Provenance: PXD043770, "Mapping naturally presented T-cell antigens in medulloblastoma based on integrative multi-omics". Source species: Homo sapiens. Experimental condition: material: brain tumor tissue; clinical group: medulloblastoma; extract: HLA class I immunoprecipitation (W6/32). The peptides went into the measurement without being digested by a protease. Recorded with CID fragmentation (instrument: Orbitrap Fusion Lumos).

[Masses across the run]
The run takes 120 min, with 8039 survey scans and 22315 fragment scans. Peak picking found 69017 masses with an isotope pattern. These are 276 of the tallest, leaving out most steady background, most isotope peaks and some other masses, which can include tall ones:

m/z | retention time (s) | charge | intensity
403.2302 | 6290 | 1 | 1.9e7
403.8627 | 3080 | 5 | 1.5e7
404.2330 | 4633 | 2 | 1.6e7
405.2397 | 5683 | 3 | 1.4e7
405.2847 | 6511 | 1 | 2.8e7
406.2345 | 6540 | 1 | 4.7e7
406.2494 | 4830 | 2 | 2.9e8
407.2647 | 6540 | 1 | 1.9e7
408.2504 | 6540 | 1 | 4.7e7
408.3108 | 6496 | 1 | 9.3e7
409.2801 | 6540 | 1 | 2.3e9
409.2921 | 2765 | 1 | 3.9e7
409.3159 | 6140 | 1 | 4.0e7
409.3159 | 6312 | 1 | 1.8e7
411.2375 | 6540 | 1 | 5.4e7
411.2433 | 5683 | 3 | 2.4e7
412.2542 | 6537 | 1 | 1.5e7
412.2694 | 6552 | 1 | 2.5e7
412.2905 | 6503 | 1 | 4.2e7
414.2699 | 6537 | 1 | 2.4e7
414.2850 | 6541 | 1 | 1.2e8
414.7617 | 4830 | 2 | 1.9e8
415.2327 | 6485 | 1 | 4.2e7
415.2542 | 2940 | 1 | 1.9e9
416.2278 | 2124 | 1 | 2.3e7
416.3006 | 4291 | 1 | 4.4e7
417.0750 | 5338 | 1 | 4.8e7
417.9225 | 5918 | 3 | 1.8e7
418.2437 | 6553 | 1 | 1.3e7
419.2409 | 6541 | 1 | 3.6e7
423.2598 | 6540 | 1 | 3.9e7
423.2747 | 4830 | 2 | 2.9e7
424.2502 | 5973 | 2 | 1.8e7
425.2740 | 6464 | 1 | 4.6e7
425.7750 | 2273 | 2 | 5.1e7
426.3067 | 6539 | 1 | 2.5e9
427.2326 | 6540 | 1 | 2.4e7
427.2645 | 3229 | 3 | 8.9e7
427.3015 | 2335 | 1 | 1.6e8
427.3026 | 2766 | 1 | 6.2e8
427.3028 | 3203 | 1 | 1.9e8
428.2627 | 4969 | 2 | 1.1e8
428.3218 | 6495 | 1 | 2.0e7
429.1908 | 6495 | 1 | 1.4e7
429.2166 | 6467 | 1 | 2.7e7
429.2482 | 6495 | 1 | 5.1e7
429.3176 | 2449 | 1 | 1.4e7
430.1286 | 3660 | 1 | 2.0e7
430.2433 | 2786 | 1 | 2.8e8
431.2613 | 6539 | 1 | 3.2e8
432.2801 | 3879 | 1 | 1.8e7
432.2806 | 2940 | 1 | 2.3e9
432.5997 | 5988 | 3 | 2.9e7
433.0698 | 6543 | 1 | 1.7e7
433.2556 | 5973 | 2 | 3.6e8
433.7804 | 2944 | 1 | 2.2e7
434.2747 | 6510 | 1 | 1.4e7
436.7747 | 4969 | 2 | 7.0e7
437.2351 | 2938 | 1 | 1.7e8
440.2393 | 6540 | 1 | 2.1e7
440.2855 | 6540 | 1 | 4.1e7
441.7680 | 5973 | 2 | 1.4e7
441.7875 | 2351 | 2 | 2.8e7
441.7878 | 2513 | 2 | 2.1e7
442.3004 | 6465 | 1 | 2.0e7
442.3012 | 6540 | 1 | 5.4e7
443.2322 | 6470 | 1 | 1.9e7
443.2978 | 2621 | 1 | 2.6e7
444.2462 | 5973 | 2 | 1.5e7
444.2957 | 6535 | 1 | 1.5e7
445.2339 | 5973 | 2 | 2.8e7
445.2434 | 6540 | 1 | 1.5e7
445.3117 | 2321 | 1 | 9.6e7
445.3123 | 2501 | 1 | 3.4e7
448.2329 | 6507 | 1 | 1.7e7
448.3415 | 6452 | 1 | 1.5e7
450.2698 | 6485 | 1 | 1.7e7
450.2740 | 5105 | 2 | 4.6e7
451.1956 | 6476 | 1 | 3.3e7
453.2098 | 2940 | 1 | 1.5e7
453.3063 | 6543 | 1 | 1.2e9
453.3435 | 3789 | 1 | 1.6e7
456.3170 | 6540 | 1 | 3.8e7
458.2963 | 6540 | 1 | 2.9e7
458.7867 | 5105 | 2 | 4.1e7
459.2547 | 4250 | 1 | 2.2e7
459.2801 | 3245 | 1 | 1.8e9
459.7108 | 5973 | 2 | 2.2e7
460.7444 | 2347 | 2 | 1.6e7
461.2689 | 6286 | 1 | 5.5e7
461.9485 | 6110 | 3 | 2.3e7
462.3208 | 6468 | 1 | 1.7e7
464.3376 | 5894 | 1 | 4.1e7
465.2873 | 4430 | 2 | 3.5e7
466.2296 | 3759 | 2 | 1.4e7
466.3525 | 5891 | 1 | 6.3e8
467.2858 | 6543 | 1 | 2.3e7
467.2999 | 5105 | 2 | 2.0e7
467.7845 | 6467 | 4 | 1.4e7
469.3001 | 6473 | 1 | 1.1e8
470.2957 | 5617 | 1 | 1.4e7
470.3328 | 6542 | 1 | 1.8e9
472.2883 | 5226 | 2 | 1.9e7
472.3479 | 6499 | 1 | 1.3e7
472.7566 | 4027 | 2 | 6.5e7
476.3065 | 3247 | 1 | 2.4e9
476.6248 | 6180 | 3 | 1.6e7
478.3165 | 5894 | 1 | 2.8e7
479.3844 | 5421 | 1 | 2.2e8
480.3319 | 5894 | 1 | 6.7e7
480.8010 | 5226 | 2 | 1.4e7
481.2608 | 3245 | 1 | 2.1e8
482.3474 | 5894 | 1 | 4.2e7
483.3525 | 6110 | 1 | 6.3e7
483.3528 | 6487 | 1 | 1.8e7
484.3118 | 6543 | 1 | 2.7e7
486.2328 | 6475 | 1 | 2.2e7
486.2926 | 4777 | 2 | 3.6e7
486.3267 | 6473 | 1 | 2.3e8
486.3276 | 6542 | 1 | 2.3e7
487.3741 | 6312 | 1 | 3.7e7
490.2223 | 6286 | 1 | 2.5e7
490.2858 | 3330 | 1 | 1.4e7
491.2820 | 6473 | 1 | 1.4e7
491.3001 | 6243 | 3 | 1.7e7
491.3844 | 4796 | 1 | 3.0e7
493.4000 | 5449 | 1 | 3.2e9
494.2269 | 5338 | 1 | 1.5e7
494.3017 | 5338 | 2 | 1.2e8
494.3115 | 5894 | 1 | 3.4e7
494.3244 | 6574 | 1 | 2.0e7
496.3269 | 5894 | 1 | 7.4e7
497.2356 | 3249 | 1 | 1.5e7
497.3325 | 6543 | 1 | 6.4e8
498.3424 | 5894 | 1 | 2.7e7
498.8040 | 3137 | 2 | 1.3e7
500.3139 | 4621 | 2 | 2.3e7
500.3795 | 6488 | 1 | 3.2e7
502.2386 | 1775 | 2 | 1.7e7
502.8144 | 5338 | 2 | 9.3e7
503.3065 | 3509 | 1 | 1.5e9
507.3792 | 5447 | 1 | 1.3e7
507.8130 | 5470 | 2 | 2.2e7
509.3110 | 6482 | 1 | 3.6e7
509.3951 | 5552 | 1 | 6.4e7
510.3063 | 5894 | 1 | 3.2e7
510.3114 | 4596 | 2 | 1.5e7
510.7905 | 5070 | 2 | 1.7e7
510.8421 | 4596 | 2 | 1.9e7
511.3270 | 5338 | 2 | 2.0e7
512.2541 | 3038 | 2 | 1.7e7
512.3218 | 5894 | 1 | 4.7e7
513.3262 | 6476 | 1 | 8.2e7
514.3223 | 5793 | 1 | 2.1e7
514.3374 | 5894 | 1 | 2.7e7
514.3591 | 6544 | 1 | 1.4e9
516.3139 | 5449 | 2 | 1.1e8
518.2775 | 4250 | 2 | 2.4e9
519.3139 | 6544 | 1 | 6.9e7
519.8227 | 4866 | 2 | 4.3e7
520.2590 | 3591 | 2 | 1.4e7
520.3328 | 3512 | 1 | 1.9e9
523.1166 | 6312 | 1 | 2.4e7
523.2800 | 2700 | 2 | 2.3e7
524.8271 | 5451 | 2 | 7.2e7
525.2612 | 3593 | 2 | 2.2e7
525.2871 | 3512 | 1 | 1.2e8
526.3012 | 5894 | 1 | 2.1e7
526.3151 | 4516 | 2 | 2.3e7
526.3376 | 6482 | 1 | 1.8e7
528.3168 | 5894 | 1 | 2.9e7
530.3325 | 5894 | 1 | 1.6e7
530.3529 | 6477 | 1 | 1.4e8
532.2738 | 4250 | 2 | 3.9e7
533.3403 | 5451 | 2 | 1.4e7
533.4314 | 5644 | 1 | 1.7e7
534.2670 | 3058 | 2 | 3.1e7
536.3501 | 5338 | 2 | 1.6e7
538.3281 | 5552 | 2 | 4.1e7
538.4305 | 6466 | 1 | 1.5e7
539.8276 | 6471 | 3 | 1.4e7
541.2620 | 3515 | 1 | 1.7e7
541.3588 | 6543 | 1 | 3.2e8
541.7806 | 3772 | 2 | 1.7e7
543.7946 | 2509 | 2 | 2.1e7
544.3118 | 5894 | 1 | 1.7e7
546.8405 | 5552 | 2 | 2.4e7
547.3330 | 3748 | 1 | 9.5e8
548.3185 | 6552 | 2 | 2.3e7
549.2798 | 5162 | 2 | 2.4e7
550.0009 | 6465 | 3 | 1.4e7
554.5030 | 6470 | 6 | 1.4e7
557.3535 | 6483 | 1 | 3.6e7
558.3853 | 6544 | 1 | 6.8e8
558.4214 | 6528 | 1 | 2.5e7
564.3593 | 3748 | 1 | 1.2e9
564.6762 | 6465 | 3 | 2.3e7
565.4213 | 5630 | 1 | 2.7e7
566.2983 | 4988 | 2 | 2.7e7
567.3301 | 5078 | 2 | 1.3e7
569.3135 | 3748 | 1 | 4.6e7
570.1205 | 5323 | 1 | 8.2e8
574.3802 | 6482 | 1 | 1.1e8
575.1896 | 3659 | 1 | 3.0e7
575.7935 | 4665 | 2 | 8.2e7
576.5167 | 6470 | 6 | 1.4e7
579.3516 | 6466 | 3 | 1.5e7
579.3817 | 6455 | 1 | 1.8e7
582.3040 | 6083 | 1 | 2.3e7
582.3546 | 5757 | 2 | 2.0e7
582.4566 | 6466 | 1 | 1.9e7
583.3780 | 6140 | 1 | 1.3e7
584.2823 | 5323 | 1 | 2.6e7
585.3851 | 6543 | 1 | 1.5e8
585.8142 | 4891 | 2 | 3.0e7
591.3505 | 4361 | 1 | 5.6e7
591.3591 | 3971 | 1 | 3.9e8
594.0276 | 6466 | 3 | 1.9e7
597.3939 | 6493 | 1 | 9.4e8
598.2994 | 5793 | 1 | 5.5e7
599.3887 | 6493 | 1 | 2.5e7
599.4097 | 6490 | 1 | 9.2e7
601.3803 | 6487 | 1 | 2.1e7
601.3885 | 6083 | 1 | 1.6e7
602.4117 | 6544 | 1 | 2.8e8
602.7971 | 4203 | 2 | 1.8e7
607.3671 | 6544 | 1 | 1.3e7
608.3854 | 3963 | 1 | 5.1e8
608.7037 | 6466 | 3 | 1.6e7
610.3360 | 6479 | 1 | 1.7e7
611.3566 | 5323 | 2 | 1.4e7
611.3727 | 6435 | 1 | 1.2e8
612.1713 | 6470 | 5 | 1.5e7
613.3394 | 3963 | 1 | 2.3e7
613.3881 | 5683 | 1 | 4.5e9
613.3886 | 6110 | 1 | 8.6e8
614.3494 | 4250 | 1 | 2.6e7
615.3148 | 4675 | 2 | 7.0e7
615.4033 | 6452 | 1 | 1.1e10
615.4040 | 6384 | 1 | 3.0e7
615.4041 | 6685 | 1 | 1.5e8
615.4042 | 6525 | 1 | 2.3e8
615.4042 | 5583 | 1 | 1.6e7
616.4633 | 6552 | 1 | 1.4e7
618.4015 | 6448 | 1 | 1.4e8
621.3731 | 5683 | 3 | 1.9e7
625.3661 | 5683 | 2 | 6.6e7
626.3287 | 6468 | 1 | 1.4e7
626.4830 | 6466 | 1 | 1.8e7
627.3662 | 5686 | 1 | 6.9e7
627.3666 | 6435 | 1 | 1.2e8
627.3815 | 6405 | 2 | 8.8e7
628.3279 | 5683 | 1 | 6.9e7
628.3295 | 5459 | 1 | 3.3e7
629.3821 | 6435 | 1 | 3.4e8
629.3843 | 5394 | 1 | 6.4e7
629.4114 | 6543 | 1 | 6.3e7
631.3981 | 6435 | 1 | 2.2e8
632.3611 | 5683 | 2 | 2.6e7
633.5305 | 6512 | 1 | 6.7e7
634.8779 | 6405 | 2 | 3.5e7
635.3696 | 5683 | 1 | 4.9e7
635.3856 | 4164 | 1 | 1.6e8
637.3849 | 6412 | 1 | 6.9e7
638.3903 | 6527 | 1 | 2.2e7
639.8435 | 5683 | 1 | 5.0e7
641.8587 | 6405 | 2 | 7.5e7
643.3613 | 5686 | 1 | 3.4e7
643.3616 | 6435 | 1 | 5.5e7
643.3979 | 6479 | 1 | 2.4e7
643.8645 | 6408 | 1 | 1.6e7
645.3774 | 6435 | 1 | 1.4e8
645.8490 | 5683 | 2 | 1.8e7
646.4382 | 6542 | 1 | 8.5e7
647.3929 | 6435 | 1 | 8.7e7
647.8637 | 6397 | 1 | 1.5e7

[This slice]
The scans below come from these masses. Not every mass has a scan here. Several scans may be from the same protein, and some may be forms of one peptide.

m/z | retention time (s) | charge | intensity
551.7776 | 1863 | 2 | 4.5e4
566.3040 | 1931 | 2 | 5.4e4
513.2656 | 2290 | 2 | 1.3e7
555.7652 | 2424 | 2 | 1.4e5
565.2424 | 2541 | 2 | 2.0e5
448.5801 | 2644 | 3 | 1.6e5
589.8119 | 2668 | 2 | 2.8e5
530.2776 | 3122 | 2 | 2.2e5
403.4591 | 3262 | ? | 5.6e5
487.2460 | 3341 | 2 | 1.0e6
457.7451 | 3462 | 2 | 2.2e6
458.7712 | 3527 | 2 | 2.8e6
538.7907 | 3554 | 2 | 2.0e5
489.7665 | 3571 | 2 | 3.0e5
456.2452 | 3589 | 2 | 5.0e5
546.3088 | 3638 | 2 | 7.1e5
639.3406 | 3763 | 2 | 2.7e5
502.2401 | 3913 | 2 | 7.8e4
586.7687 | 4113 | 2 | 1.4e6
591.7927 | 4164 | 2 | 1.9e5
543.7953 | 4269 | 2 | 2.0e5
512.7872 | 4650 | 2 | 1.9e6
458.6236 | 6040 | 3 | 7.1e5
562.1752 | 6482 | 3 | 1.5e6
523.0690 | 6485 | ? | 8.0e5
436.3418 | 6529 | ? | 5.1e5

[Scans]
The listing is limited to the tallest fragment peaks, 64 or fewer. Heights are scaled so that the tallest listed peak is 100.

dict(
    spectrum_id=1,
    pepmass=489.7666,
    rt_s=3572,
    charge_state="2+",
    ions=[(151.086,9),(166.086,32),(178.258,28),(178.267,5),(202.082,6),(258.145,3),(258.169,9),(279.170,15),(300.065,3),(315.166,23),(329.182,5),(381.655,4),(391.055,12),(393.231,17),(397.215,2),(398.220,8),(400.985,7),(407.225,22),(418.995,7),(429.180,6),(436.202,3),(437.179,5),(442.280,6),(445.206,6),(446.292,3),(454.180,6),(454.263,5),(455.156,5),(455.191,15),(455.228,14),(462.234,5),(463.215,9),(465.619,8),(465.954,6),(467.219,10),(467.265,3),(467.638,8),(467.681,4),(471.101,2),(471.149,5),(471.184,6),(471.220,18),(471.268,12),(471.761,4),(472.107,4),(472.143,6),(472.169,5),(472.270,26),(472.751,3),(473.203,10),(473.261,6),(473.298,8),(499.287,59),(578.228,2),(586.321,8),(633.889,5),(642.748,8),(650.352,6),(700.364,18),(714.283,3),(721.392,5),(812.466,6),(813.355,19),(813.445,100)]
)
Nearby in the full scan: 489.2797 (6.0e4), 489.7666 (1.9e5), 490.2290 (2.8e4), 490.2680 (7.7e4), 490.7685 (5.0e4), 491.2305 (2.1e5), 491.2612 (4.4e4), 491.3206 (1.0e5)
Rank 1: KEAGLSNLF - 98%
Source protein: Rho GTPase-activating protein 18 (ARHGAP18, Q8N392)
Peak annotations: y(1)+ 166.086; SN internal 202.082; b(2)+ 258.145; y(2)+ 279.170; LSN internal 315.166; b(3)+ 329.182; b(8)-H2O++ 398.220; b(8)++ 407.225; y(4)-H2O+ 462.234; y(4)-NH3+ 463.215; b(5)+ 499.287; b(6)+ 586.321; y(6)+ 650.352; b(7)+ 700.364; y(7)+ 721.392; b(8)+ 813.445

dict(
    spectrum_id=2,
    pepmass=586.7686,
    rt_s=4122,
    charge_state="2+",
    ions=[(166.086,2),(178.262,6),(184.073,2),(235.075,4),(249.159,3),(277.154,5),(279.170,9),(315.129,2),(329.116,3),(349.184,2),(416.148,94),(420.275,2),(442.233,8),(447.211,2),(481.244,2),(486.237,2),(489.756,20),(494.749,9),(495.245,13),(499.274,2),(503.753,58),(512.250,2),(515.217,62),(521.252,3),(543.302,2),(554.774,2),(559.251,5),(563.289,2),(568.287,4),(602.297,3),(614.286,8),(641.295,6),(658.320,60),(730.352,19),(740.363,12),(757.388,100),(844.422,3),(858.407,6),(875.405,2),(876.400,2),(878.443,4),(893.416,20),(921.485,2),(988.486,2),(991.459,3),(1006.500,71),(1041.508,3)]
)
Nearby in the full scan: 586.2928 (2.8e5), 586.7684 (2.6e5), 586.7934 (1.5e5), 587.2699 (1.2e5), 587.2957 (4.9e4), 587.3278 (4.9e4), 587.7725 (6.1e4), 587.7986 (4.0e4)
Rank 1: AENPFVVSM[+15.9949]Y - 99%
Source protein: Microtubule-associated serine/threonine-protein kinase 4 (MAST4, O15021)
Peak annotations: SM[+15.9949] internal 235.075; b(3)+ 315.129; y(2)+ 329.116; y(3)+ 416.148; y(4)+ 515.217; b(5)+ 559.251; y(5)+ 614.286; b(6)-NH3+ 641.295; b(6)+ 658.320; b(7)-NH3+ 740.363; b(7)+ 757.388; b(8)+ 844.422; y(7)+ 858.407; b(9)+ 991.459
Likely interfering peptide: SYTHIQYLF (2+, m/z 586.29): y(1)+ 166.086; y(2)+ 279.170; y(3)+ 442.233; b(5)+ 602.297; b(6)+ 730.352; b(7)+ 893.416; y(7)+ 921.485; b(8)+ 1006.500

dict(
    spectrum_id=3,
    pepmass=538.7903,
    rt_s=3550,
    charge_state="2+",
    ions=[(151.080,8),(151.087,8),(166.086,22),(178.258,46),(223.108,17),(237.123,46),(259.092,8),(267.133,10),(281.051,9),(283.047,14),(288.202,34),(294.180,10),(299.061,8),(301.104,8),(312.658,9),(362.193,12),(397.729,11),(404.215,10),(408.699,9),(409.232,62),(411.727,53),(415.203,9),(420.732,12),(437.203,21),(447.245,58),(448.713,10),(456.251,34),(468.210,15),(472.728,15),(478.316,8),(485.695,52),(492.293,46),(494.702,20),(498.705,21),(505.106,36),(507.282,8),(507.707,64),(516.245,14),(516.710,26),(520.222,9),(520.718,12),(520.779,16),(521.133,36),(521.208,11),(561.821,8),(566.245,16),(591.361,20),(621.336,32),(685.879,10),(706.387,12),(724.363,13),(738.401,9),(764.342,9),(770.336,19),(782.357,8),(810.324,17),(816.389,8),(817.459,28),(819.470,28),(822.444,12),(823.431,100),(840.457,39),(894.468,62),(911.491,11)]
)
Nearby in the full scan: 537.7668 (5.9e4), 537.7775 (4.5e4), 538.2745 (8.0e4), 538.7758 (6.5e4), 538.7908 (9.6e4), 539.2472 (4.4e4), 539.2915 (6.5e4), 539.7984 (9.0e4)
Rank 1: QELDRVVAF - 99%
Source protein: N-acylglucosamine 2-epimerase (RENBP, P51606)
Peak annotations: y(1)+ 166.086; y(2)+ 237.123; b(5)-H2O++ 312.658; b(6)-H2O++ 362.193; b(7)-H2O++ 411.727; b(7)++ 420.732; b(8)-H2O++ 447.245; b(8)++ 456.251; b(4)-H2O+ 468.210; y(5)+ 591.361; y(6)+ 706.387; b(6)-NH3+ 724.363; y(7)+ 819.470; b(7)-H2O+ 822.444; b(7)-NH3+ 823.431; b(7)+ 840.457; b(8)-NH3+ 894.468; b(8)+ 911.491

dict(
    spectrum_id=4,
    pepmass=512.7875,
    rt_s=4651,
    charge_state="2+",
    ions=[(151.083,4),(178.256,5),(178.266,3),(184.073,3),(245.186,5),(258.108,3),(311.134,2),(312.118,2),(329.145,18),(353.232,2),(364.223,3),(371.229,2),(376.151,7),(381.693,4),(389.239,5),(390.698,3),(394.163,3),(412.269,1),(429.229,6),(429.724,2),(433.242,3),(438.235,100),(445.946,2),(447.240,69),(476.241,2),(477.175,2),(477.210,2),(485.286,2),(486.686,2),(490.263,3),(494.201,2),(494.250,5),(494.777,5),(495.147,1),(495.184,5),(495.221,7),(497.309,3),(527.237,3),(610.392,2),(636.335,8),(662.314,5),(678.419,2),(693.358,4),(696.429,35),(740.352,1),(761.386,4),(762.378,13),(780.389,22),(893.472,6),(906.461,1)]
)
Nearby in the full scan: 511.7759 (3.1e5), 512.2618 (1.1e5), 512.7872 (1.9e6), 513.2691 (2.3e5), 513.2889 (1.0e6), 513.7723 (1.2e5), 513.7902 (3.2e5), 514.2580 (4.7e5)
Rank 1: QEAPPLGSLL - 99%
Source protein: Microtubule-associated serine/threonine-protein kinase 4 (MAST4, O15021)
Peak annotations: y(2)+ 245.186; b(2)+ 258.108; b(3)-H2O+ 311.134; b(3)-NH3+ 312.118; b(3)+ 329.145; y(4)-H2O+ 371.229; y(4)+ 389.239; b(6)+ 636.335; y(7)-H2O+ 678.419; b(7)+ 693.358; y(7)+ 696.429; b(8)-H2O+ 762.378; b(8)+ 780.389; b(9)+ 893.472

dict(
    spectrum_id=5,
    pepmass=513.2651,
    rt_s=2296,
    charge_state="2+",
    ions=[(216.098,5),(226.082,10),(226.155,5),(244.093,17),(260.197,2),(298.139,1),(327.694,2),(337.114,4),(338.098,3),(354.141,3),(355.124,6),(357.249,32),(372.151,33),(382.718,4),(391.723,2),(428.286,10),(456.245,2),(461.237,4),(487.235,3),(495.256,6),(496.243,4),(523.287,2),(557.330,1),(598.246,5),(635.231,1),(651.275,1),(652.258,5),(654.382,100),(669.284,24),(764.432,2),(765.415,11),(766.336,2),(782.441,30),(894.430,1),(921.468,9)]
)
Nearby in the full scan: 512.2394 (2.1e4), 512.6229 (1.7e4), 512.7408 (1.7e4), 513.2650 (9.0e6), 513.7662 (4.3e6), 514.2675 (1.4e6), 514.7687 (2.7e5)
Rank 1: NEQPEAPKL - 99%
Source protein: Consortin (CNST, Q6PJW8)
Peak annotations: a(2)+ 216.098; b(2)-H2O+ 226.082; PK internal 226.155; b(2)+ 244.093; y(2)+ 260.197; PEA internal 298.139; y(6)++ 327.694; b(3)-H2O+ 354.141; b(3)-NH3+ 355.124; y(3)+ 357.249; b(3)+ 372.151; y(7)-H2O++ 382.718; y(7)++ 391.723; y(4)+ 428.286; y(8)++ 456.245; PEAPK internal 523.287; y(5)+ 557.330; b(5)+ 598.246; b(6)-H2O+ 651.275; b(6)-NH3+ 652.258; y(6)+ 654.382; b(6)+ 669.284; y(7)-H2O+ 764.432; y(7)-NH3+ 765.415; b(7)+ 766.336; y(7)+ 782.441; b(8)+ 894.430

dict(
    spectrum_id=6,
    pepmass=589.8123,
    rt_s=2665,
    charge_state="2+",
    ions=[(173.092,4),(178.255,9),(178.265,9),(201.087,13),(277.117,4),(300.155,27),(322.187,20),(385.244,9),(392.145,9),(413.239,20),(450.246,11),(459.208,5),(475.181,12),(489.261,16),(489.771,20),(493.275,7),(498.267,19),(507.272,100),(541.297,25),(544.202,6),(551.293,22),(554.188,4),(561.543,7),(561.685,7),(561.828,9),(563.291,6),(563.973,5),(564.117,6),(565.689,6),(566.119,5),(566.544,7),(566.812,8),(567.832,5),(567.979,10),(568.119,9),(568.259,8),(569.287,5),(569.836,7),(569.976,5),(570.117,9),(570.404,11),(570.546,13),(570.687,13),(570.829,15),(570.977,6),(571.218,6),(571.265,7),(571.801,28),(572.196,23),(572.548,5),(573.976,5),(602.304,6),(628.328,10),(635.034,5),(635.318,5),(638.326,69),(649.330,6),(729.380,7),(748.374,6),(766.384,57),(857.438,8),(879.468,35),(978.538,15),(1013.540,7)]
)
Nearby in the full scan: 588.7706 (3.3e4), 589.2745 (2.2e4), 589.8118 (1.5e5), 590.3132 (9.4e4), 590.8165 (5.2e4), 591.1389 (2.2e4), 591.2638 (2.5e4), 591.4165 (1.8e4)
Rank 1: AEVLQSTQRF - 99%
Source protein: Protein PRRC2C (PRRC2C, Q9Y520)
Peak annotations: a(2)+ 173.092; b(2)+ 201.087; b(3)+ 300.155; y(2)+ 322.187; a(4)+ 385.244; b(4)+ 413.239; y(3)+ 450.246; y(8)++ 489.771; b(9)-H2O++ 498.267; b(9)++ 507.272; b(5)+ 541.297; y(4)+ 551.293; b(6)+ 628.328; y(5)+ 638.326; b(7)+ 729.380; y(6)-H2O+ 748.374; y(6)+ 766.384; b(8)+ 857.438; y(7)+ 879.468; y(8)+ 978.538; b(9)+ 1013.540

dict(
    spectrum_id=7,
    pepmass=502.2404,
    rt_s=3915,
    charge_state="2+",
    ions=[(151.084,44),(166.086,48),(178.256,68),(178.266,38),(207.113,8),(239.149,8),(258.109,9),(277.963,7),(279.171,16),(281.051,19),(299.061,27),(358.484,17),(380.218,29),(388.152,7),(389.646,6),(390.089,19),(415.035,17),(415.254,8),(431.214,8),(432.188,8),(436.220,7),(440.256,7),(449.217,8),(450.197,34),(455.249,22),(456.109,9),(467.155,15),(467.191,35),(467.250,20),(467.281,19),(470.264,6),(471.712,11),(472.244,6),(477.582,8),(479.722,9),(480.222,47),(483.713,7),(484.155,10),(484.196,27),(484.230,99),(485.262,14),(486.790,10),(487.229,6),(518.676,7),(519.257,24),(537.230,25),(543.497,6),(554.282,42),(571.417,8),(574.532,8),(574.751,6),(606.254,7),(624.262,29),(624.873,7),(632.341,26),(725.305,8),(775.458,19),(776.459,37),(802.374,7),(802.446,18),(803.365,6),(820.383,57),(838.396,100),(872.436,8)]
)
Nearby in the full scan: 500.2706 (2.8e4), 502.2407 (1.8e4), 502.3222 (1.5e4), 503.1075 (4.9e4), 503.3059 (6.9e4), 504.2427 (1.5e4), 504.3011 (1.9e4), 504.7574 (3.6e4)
Rank 1: SFSQSSTLF - 99%
Source protein: Zinc finger protein 22 (ZNF22, P17026)
Peak annotations: y(1)+ 166.086; a(2)+ 207.113; y(2)+ 279.171; y(3)+ 380.218; b(4)-H2O+ 432.188; b(4)+ 450.197; y(4)+ 467.250; b(5)+ 537.230; y(5)+ 554.282; b(6)-H2O+ 606.254; b(6)+ 624.262; b(7)+ 725.305; b(8)-H2O+ 820.383; b(8)+ 838.396

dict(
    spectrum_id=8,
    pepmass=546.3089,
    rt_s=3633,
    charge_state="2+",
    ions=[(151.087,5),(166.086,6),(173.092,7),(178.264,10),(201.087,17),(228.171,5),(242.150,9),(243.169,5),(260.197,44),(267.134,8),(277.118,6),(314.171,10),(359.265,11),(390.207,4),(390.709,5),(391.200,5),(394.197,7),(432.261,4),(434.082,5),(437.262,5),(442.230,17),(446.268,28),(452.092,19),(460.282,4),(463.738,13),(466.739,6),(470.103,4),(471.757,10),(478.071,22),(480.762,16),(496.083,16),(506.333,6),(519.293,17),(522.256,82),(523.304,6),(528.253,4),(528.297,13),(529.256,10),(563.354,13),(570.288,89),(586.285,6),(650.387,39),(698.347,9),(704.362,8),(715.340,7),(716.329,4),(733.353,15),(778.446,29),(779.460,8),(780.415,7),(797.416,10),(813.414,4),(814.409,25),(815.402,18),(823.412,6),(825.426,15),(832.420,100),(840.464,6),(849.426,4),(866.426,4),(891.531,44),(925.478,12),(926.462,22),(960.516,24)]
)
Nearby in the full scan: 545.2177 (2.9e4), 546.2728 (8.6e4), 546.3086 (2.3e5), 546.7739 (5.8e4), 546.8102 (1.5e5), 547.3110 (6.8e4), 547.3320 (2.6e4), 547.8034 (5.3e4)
Rank 1: AELQSGFVKL - 99%
Source protein: Golgin subfamily A member 2 (GOLGA2, Q08379)
Peak annotations: a(2)+ 173.092; b(2)+ 201.087; VK internal 228.171; LQ internal 242.150; y(2)-NH3+ 243.169; y(2)+ 260.197; b(3)+ 314.171; y(3)+ 359.265; SGFV internal 391.200; GFVK internal 432.261; y(8)-H2O++ 437.262; b(4)+ 442.230; y(8)++ 446.268; b(9)-H2O++ 471.757; b(9)++ 480.762; y(4)+ 506.333; b(5)+ 529.256; y(5)+ 563.354; b(6)+ 586.285; y(6)+ 650.387; b(7)-H2O+ 715.340; b(7)-NH3+ 716.329; b(7)+ 733.353; y(7)+ 778.446; b(8)-H2O+ 814.409; b(8)+ 832.420; y(8)+ 891.531; b(9)+ 960.516

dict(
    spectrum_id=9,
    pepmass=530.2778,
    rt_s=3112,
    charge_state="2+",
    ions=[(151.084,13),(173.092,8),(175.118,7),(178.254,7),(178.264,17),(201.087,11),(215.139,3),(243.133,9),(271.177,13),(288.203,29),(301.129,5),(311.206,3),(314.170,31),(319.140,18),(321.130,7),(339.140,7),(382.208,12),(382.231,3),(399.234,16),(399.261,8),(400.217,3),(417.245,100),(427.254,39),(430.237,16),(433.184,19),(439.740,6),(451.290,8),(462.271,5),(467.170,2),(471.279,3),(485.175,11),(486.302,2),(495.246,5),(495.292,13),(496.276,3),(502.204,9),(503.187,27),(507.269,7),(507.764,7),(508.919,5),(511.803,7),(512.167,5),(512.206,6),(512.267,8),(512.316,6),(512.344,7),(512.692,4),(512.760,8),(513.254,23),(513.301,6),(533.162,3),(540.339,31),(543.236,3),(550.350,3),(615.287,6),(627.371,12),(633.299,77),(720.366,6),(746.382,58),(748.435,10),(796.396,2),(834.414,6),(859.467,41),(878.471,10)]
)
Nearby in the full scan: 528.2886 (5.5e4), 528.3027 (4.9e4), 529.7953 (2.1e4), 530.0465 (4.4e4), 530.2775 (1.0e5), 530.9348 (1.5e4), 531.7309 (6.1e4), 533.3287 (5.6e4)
Rank 1: AEILLSNHY - 99%
Source protein: Nuclear pore membrane glycoprotein 210 (NUP210, Q8TEM1)
Peak annotations: a(2)+ 173.092; b(2)+ 201.087; EI-CO internal 215.139; EI internal 243.133; y(2)-H2O+ 301.129; b(3)+ 314.170; y(2)+ 319.140; SNH-H2O internal 321.130; SNH internal 339.140; a(4)+ 399.261; b(4)+ 427.254; y(7)++ 430.237; y(3)+ 433.184; b(8)++ 439.740; y(4)-H2O+ 502.204; y(4)-NH3+ 503.187; a(5)+ 512.344; b(5)+ 540.339; y(5)-H2O+ 615.287; b(6)+ 627.371; y(5)+ 633.299; y(6)+ 746.382; y(7)+ 859.467; b(8)+ 878.471

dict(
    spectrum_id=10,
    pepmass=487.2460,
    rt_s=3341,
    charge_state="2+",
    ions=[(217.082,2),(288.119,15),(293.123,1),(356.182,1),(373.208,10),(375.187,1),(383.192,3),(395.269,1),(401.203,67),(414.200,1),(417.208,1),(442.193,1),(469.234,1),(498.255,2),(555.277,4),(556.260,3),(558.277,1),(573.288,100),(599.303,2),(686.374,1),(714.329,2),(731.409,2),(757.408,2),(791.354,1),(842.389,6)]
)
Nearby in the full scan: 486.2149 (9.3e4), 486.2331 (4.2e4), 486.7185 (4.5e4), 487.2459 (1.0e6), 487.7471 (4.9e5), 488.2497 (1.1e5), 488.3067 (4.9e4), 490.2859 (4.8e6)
Rank 1: SEALPTDQL - 99%
Source protein: Consortin (CNST, Q6PJW8)
Peak annotations: b(2)+ 217.082; b(3)+ 288.119; a(4)+ 373.208; y(3)+ 375.187; b(4)-H2O+ 383.192; b(4)+ 401.203; PTDQ internal 442.193; b(5)+ 498.255; y(5)-H2O+ 555.277; y(5)-NH3+ 556.260; y(5)+ 573.288; b(6)+ 599.303; y(6)+ 686.374; b(7)+ 714.329; y(7)+ 757.408; b(8)+ 842.389

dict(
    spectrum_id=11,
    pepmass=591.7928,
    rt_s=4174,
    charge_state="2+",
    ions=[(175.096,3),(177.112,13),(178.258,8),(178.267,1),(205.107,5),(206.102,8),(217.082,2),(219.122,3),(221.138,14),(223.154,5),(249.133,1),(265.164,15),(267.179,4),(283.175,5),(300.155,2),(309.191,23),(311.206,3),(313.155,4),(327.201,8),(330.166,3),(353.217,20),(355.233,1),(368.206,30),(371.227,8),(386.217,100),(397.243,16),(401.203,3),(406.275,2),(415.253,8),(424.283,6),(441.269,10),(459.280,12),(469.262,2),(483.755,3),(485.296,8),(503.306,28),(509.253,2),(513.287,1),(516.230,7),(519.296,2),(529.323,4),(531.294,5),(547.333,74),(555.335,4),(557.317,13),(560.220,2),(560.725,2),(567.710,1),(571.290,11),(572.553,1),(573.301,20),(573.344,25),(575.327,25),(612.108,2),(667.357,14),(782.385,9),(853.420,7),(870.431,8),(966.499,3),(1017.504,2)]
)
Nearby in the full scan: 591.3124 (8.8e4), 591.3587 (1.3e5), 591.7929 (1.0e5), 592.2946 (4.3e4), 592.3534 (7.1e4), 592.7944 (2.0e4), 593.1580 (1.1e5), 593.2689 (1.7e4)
Rank 1: SEIADPTRFF - 90%
Source protein: Cyclic AMP-dependent transcription factor ATF-6 beta (ATF6B, Q99941)
Peak annotations: b(2)+ 217.082; y(2)+ 313.155; b(3)+ 330.166; b(4)+ 401.203; y(8)++ 483.755; b(9)++ 509.253; b(5)+ 516.230; y(5)+ 667.357; y(6)+ 782.385; y(7)+ 853.420; b(8)+ 870.431; y(8)+ 966.499; b(9)+ 1017.504

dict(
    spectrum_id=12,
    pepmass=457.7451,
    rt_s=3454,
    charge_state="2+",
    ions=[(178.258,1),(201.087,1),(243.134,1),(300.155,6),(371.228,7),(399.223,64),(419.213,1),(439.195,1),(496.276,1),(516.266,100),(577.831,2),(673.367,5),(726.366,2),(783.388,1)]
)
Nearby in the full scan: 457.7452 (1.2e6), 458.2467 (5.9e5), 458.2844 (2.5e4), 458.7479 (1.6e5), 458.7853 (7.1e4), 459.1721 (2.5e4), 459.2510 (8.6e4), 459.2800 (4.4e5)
Rank 1: AEVVPTEGL - 99%
Source protein: Consortin (CNST, Q6PJW8)
Peak annotations: b(2)+ 201.087; b(3)+ 300.155; a(4)+ 371.228; b(4)+ 399.223; y(4)+ 419.213; b(5)+ 496.276; y(5)+ 516.266; b(7)+ 726.366; b(8)+ 783.388

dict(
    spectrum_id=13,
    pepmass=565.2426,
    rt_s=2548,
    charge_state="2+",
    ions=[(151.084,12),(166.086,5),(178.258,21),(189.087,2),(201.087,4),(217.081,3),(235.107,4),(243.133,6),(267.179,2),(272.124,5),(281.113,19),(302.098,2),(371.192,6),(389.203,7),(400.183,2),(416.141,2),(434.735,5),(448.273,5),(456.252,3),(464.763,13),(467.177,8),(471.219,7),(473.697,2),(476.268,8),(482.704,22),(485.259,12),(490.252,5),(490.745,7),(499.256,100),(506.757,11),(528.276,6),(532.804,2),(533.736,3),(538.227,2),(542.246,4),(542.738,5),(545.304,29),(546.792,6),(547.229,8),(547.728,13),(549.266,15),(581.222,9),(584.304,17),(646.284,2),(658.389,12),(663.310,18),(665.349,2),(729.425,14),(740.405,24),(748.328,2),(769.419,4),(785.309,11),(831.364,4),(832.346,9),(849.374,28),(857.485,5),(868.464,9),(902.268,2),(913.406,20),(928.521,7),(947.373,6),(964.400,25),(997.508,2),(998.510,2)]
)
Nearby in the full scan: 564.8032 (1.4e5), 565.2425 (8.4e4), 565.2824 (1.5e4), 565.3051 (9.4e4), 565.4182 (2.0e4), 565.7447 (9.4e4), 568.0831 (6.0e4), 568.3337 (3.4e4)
Rank 1: SEKGFNGEDF - 99%
Source protein: Consortin (CNST, Q6PJW8)
Peak annotations: y(1)+ 166.086; a(2)+ 189.087; b(2)+ 217.081; y(2)+ 281.113; GED internal 302.098; NGED internal 416.141; y(4)+ 467.177; b(9)-H2O++ 473.697; b(9)++ 482.704; b(5)+ 549.266; y(5)+ 581.222; b(6)-NH3+ 646.284; b(6)+ 663.310; y(7)+ 785.309; b(8)-H2O+ 831.364; b(8)-NH3+ 832.346; b(8)+ 849.374; y(8)+ 913.406; b(9)-NH3+ 947.373; b(9)+ 964.400
Likely interfering peptide: AEAQALRQEL (2+, m/z 564.80): b(2)+ 201.087; b(3)+ 272.124; y(3)+ 389.203; b(4)+ 400.183; b(5)+ 471.219; y(4)+ 545.304; b(6)+ 584.304; y(5)+ 658.389; y(6)+ 729.425; b(7)+ 740.405; y(7)+ 857.485; b(8)+ 868.464; y(8)+ 928.521; b(9)+ 997.508

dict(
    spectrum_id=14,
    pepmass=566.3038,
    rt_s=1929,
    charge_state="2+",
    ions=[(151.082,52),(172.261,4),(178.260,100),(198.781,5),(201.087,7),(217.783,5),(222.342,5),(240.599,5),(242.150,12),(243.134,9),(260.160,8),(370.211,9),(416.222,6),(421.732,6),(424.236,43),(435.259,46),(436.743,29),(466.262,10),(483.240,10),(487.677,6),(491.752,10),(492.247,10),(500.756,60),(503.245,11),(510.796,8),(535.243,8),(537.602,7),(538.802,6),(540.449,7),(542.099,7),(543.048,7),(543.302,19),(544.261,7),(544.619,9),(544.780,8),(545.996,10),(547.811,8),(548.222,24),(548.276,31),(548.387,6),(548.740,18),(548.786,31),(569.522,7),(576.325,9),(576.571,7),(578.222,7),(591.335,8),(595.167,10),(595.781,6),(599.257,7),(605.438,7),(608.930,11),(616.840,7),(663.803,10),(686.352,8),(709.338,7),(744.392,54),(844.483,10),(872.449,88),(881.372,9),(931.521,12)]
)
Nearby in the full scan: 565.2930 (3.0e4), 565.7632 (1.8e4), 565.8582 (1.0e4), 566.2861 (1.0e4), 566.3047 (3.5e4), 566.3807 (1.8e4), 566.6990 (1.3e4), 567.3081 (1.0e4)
Rank 1: AESSKQIQQL - 99%
Source protein: Rho-associated protein kinase 2 (ROCK2, O75116)
Peak annotations: b(2)+ 201.087; y(2)-H2O+ 242.150; y(2)-NH3+ 243.134; y(2)+ 260.160; y(3)-H2O+ 370.211; y(8)++ 466.262; b(9)-H2O++ 491.752; b(9)-NH3++ 492.247; b(9)++ 500.756; b(5)+ 503.245; b(7)+ 744.392; y(7)+ 844.483; b(8)+ 872.449; y(8)+ 931.521

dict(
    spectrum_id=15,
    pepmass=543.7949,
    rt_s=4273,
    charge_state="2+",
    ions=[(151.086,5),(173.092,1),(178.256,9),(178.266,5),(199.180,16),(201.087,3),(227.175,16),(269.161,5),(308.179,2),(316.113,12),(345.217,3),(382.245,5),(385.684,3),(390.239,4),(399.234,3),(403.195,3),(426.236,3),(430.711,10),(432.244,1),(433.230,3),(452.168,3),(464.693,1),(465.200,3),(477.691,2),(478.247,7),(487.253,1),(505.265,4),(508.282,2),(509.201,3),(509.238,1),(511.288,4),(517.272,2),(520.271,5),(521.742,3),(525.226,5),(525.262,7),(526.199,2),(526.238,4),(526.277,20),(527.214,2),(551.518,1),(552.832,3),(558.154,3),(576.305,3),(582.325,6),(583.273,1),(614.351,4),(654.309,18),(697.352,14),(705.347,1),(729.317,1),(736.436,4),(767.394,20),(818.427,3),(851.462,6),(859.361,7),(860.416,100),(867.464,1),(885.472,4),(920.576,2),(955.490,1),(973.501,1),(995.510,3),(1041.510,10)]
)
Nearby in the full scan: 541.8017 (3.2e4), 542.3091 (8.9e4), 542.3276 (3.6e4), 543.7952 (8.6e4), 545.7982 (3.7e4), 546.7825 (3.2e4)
Rank 1: LLYDAEIHL - 99%
Source protein: Integrin alpha-2 (ITGA2, P17301)
Peak annotations: AE-CO internal 173.092; a(2)+ 199.180; AE internal 201.087; b(2)+ 227.175; y(2)+ 269.161; DAE internal 316.113; y(3)+ 382.245; b(3)+ 390.239; y(7)++ 430.711; b(8)++ 478.247; y(8)++ 487.253; b(4)+ 505.265; y(4)+ 511.288; b(5)+ 576.305; y(5)+ 582.325; y(6)+ 697.352; b(6)+ 705.347; b(7)+ 818.427; y(7)+ 860.416; b(8)+ 955.490; y(8)+ 973.501

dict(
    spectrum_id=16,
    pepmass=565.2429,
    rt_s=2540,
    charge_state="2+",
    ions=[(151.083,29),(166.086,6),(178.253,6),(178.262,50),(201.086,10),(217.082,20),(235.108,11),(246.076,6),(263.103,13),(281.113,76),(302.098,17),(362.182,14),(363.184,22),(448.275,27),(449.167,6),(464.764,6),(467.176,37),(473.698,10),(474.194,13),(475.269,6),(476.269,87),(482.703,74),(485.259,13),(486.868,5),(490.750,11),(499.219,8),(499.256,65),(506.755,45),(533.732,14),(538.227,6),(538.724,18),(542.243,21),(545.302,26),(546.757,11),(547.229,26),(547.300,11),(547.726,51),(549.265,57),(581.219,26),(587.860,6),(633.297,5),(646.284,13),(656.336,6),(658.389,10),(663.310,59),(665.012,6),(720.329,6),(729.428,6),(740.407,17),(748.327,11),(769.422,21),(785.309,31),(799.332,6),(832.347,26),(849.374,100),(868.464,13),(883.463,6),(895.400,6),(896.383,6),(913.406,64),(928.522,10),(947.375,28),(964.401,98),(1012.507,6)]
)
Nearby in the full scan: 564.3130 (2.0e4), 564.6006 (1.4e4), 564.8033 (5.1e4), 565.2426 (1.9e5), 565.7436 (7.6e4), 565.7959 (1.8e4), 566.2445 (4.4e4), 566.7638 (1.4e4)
Same precursor as scan 13 and at about the same time. The peaks in common include that scan's b(9)+, b(9)++, y(1)+, y(2)+, y(4)+, y(5)+, y(7)+ and y(8)+.
Rank 1: SEKGFNGEDF - 99%
Source protein: Consortin (CNST, Q6PJW8)
Peak annotations: y(1)+ 166.086; b(2)+ 217.082; y(2)-H2O+ 263.103; y(2)+ 281.113; GED internal 302.098; y(4)-H2O+ 449.167; y(4)+ 467.176; b(9)-H2O++ 473.698; b(9)-NH3++ 474.194; b(9)++ 482.703; b(5)+ 549.265; y(5)+ 581.219; b(6)-NH3+ 646.284; b(6)+ 663.310; b(7)+ 720.329; y(7)+ 785.309; b(8)-NH3+ 832.347; b(8)+ 849.374; y(8)-H2O+ 895.400; y(8)-NH3+ 896.383; y(8)+ 913.406; b(9)-NH3+ 947.375; b(9)+ 964.401
Likely interfering peptide: AEAQALRQEL (2+, m/z 564.80): b(2)+ 201.086; y(4)+ 545.302; y(5)+ 658.389; y(6)+ 729.428; b(7)+ 740.407; b(8)+ 868.464; y(8)+ 928.522

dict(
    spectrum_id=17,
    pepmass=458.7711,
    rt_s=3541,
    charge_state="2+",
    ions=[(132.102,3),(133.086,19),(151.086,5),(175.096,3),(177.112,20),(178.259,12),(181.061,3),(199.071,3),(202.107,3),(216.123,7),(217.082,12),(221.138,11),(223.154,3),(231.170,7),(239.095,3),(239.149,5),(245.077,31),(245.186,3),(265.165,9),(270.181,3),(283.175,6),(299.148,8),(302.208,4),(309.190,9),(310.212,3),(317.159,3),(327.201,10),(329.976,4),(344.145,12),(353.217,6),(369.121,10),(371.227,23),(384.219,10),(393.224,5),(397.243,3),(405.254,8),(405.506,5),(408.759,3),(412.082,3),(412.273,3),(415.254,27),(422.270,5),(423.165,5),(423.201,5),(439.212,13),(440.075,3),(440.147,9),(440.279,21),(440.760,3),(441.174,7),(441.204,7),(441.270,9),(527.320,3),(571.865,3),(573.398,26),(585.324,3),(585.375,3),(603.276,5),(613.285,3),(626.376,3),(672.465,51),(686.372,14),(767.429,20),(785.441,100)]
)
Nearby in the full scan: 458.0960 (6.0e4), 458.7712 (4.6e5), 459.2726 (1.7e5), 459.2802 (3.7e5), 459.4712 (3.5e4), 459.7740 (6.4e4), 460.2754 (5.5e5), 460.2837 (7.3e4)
Rank 1: DEVKITVI - 98%
Source protein: Golgin subfamily A member 2 (GOLGA2, Q08379)
Peak annotations: y(1)+ 132.102; a(2)+ 217.082; y(2)+ 231.170; b(2)+ 245.077; b(3)+ 344.145; b(7)-H2O++ 384.219; b(7)++ 393.224; y(5)+ 573.398; b(5)+ 585.324; y(6)+ 672.465; b(6)+ 686.372; b(7)-H2O+ 767.429; b(7)+ 785.441

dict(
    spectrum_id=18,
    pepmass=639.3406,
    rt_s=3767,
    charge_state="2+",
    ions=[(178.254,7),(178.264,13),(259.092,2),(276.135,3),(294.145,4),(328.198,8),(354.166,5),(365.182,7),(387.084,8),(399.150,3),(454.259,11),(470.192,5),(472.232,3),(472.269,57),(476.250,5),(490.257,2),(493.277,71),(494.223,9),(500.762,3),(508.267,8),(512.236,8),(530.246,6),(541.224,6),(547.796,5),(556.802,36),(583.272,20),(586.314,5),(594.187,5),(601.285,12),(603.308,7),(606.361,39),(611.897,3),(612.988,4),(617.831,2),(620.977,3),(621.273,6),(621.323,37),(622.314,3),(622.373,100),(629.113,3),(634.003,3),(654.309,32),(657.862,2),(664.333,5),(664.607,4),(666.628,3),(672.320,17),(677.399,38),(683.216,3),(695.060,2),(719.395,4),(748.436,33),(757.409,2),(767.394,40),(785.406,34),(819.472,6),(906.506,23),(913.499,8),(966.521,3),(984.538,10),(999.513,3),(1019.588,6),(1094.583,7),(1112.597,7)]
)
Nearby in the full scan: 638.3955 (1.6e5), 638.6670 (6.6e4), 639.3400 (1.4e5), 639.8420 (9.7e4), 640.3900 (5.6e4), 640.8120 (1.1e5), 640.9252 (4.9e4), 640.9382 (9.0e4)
Rank 1: EEISAAAIKAQF - 99%
Source protein: Rho-associated protein kinase 2 (ROCK2, O75116)
Peak annotations: b(2)+ 259.092; y(2)-H2O+ 276.135; y(2)+ 294.145; KAQ internal 328.198; b(3)-H2O+ 354.166; y(3)+ 365.182; y(4)-NH3+ 476.250; y(4)+ 493.277; b(5)-H2O+ 512.236; b(5)+ 530.246; b(11)-H2O++ 547.796; b(11)++ 556.802; b(6)-H2O+ 583.272; b(6)+ 601.285; y(5)+ 606.361; b(7)-H2O+ 654.309; b(7)+ 672.320; y(6)+ 677.399; y(7)+ 748.436; a(8)+ 757.409; b(8)-H2O+ 767.394; b(8)+ 785.406; y(8)+ 819.472; y(9)+ 906.506; b(9)+ 913.499; b(10)-H2O+ 966.521; b(10)+ 984.538; y(10)+ 1019.588; b(11)-H2O+ 1094.583; b(11)+ 1112.597

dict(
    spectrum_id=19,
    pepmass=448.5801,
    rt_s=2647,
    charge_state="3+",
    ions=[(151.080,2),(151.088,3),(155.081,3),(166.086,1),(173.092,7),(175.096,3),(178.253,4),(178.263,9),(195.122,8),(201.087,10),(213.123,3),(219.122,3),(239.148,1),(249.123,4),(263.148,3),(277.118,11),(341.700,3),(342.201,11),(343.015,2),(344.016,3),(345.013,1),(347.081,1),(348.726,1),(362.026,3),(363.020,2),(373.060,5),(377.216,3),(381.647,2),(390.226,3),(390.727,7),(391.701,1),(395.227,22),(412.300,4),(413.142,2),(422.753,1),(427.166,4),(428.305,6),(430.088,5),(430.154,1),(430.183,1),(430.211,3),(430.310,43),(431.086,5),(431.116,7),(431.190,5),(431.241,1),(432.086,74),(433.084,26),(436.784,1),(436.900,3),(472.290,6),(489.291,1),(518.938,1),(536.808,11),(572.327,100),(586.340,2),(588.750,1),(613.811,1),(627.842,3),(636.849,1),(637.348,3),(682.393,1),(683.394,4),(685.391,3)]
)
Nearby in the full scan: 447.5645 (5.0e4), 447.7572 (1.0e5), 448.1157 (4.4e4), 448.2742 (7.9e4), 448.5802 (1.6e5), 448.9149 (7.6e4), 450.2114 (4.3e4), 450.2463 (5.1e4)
Rank 1: AEAEVELSARRL - 90%
Source protein: Aldehyde dehydrogenase family 16 member A1 (ALDH16A1, Q8IZ83)
Peak annotations: a(2)+ 173.092; b(2)+ 201.087; VEL internal 342.201; y(7)++ 422.753; y(8)++ 472.290; y(9)++ 536.808; y(10)++ 572.327; y(11)-H2O++ 627.842; y(11)++ 636.849

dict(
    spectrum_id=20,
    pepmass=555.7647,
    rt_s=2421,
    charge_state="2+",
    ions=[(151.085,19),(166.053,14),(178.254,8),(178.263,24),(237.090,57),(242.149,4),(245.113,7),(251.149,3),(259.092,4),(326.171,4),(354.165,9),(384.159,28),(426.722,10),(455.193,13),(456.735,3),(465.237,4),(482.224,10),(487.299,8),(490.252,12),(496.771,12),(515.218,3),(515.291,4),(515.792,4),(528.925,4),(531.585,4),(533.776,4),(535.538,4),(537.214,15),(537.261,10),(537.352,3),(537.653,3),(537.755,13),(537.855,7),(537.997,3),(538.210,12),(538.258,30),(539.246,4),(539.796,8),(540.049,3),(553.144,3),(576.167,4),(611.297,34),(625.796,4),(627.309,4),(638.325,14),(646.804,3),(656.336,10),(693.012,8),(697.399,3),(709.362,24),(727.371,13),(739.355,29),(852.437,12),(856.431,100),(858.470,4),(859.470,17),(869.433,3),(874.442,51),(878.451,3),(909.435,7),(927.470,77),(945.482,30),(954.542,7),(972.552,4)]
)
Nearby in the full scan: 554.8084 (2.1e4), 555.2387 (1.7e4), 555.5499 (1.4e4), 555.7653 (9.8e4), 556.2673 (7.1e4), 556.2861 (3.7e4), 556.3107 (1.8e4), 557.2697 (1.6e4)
Rank 1: EEIQRAFAM[+15.9949] - 99%
Source protein: Nuclear RNA export factor 1 (NXF1, Q9UBU9)
Peak annotations: y(1)+ 166.053; y(2)+ 237.090; IQ internal 242.149; b(2)+ 259.092; b(3)-H2O+ 354.165; y(3)+ 384.159; y(7)++ 426.722; y(4)+ 455.193; b(4)-H2O+ 482.224; y(5)+ 611.297; b(5)-H2O+ 638.325; b(5)+ 656.336; b(6)-H2O+ 709.362; b(6)+ 727.371; y(6)+ 739.355; y(7)+ 852.437; b(7)-H2O+ 856.431; b(7)+ 874.442; b(8)-H2O+ 927.470; b(8)+ 945.482

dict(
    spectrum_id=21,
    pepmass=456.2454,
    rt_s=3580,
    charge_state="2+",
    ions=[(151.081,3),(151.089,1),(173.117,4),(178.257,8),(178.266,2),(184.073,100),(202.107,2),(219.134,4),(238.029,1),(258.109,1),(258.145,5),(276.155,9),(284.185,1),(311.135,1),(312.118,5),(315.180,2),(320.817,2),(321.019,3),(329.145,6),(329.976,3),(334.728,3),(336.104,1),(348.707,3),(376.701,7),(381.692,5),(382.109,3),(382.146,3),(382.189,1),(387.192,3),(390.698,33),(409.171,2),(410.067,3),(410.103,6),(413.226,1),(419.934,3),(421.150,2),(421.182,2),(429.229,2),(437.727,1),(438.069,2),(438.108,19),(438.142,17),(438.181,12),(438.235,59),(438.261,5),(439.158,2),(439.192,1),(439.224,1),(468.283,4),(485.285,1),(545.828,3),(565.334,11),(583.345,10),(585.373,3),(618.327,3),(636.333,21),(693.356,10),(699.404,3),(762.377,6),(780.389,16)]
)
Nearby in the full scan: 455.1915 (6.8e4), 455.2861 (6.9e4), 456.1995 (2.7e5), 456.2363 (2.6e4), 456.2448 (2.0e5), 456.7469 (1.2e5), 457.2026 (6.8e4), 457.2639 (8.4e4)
Relative to scan 4, this peptide measures about 113.08 Da lighter. Shared peaks include scan 4's b(2)+, b(3)+, b(6)+, b(7)+ and b(8)+. Shifted by that mass: scan 4's y(4)+ to 276.155 (y(3)+ here), y(7)+ to 583.345 (y(6)+ here).
Rank 1: QEAPPLGSL - 99%
Source protein: Microtubule-associated serine/threonine-protein kinase 4 (MAST4, O15021)
Peak annotations: y(2)+ 219.134; b(2)+ 258.109; y(3)-H2O+ 258.145; y(3)+ 276.155; b(3)-H2O+ 311.135; b(3)-NH3+ 312.118; b(3)+ 329.145; b(4)-NH3+ 409.171; y(5)-H2O+ 468.283; y(6)-H2O+ 565.334; y(6)+ 583.345; b(6)-H2O+ 618.327; b(6)+ 636.333; b(7)+ 693.356; b(8)-H2O+ 762.377; b(8)+ 780.389

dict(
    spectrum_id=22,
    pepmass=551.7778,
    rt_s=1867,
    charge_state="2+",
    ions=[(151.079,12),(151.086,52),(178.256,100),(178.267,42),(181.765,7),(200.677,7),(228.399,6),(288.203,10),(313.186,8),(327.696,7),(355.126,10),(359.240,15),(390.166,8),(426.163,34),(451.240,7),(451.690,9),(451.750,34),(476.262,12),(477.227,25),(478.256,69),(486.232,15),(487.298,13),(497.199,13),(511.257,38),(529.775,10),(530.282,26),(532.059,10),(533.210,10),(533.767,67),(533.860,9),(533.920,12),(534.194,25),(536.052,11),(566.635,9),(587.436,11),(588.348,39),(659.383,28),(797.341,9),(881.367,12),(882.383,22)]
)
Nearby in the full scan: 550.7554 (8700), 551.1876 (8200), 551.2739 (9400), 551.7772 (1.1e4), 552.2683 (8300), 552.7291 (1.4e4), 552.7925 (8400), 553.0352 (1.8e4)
Rank 1: EENAATQARL - 99%
Source protein: Spindle and centriole-associated protein 1 (SPICE1, Q8N0Z3)
Peak annotations: y(2)+ 288.203; b(3)-H2O+ 355.126; y(3)+ 359.240; b(4)-H2O+ 426.163; b(9)-H2O++ 477.227; y(9)-H2O++ 478.256; b(9)++ 486.232; y(4)+ 487.298; b(5)-H2O+ 497.199; y(5)+ 588.348; y(6)+ 659.383; b(8)-H2O+ 797.341

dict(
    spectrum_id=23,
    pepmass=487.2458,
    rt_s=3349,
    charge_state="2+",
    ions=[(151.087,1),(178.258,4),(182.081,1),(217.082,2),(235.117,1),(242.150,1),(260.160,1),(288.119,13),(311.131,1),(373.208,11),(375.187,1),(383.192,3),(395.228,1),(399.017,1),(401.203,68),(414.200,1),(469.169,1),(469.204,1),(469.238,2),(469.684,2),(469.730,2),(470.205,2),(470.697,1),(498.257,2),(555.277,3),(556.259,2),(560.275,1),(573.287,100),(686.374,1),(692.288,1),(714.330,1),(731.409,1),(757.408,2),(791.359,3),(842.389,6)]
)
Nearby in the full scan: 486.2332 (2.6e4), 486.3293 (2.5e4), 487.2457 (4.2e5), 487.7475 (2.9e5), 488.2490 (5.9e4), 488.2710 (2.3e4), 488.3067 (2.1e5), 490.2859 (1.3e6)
Same precursor as scan 10 and at about the same time. Recurring here: that scan's b(4)+, b(5)+, b(7)+, b(8)+, y(3)+, y(5)+, y(6)+ and y(7)+.
Rank 1: SEALPTDQL - 99%
Source protein: Consortin (CNST, Q6PJW8)
Peak annotations: b(2)+ 217.082; y(2)-H2O+ 242.150; y(2)+ 260.160; b(3)+ 288.119; a(4)+ 373.208; y(3)+ 375.187; b(4)-H2O+ 383.192; b(4)+ 401.203; b(5)+ 498.257; y(5)-H2O+ 555.277; y(5)-NH3+ 556.259; y(5)+ 573.287; y(6)+ 686.374; b(7)+ 714.330; y(7)+ 757.408; b(8)+ 842.389

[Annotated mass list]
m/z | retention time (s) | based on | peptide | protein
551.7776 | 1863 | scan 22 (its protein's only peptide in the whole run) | EENAATQARL | SPICE1 (rests on one peptide)
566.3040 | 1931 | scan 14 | AESSKQIQQL | ROCK2
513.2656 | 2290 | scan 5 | NEQPEAPKL | CNST
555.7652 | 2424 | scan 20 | EEIQRAFAM[+15.9949] | NXF1
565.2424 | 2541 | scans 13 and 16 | SEKGFNGEDF | CNST
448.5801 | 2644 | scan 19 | AEAEVELSARRL | ALDH16A1
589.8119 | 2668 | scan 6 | AEVLQSTQRF | PRRC2C
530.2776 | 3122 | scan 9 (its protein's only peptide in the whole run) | AEILLSNHY | NUP210 (rests on one peptide)
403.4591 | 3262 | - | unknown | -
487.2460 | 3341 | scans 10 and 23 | SEALPTDQL | CNST
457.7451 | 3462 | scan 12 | AEVVPTEGL | CNST
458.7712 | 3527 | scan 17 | DEVKITVI | GOLGA2
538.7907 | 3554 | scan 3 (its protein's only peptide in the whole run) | QELDRVVAF | RENBP (rests on one peptide)
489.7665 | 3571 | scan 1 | KEAGLSNLF | ARHGAP18
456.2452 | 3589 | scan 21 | QEAPPLGSL | MAST4
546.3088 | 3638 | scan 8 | AELQSGFVKL | GOLGA2
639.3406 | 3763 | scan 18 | EEISAAAIKAQF | ROCK2
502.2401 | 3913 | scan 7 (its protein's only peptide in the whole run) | SFSQSSTLF | ZNF22 (rests on one peptide)
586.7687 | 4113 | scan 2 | AENPFVVSM[+15.9949]Y | MAST4
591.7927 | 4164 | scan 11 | SEIADPTRFF | ATF6B
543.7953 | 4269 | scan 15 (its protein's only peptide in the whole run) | LLYDAEIHL | ITGA2 (rests on one peptide)
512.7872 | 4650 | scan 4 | QEAPPLGSLL | MAST4
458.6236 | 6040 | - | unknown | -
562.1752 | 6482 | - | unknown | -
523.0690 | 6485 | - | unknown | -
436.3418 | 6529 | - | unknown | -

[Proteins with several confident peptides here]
- Scans 2, 4 and 21: 3 peptides of Microtubule-associated serine/threonine-protein kinase 4 (MAST4, O15021). These scans cover residues 625-634 and 1594-1603 of its 2623 residues.
- Scans 5, 10, 12, 13, 16 and 23: 4 peptides of Consortin (CNST, Q6PJW8). These scans cover residues 160-168, 252-261, 468-476 and 611-619 of its 725 residues.
- Scans 8 and 17: 2 peptides of Golgin subfamily A member 2 (GOLGA2, Q08379). These scans cover residues 550-559 and 995-1002 of its 1002 residues.
- Scans 14 and 18: 2 peptides of Rho-associated protein kinase 2 (ROCK2, O75116). These scans cover residues 586-595 and 1009-1020 of its 1388 residues.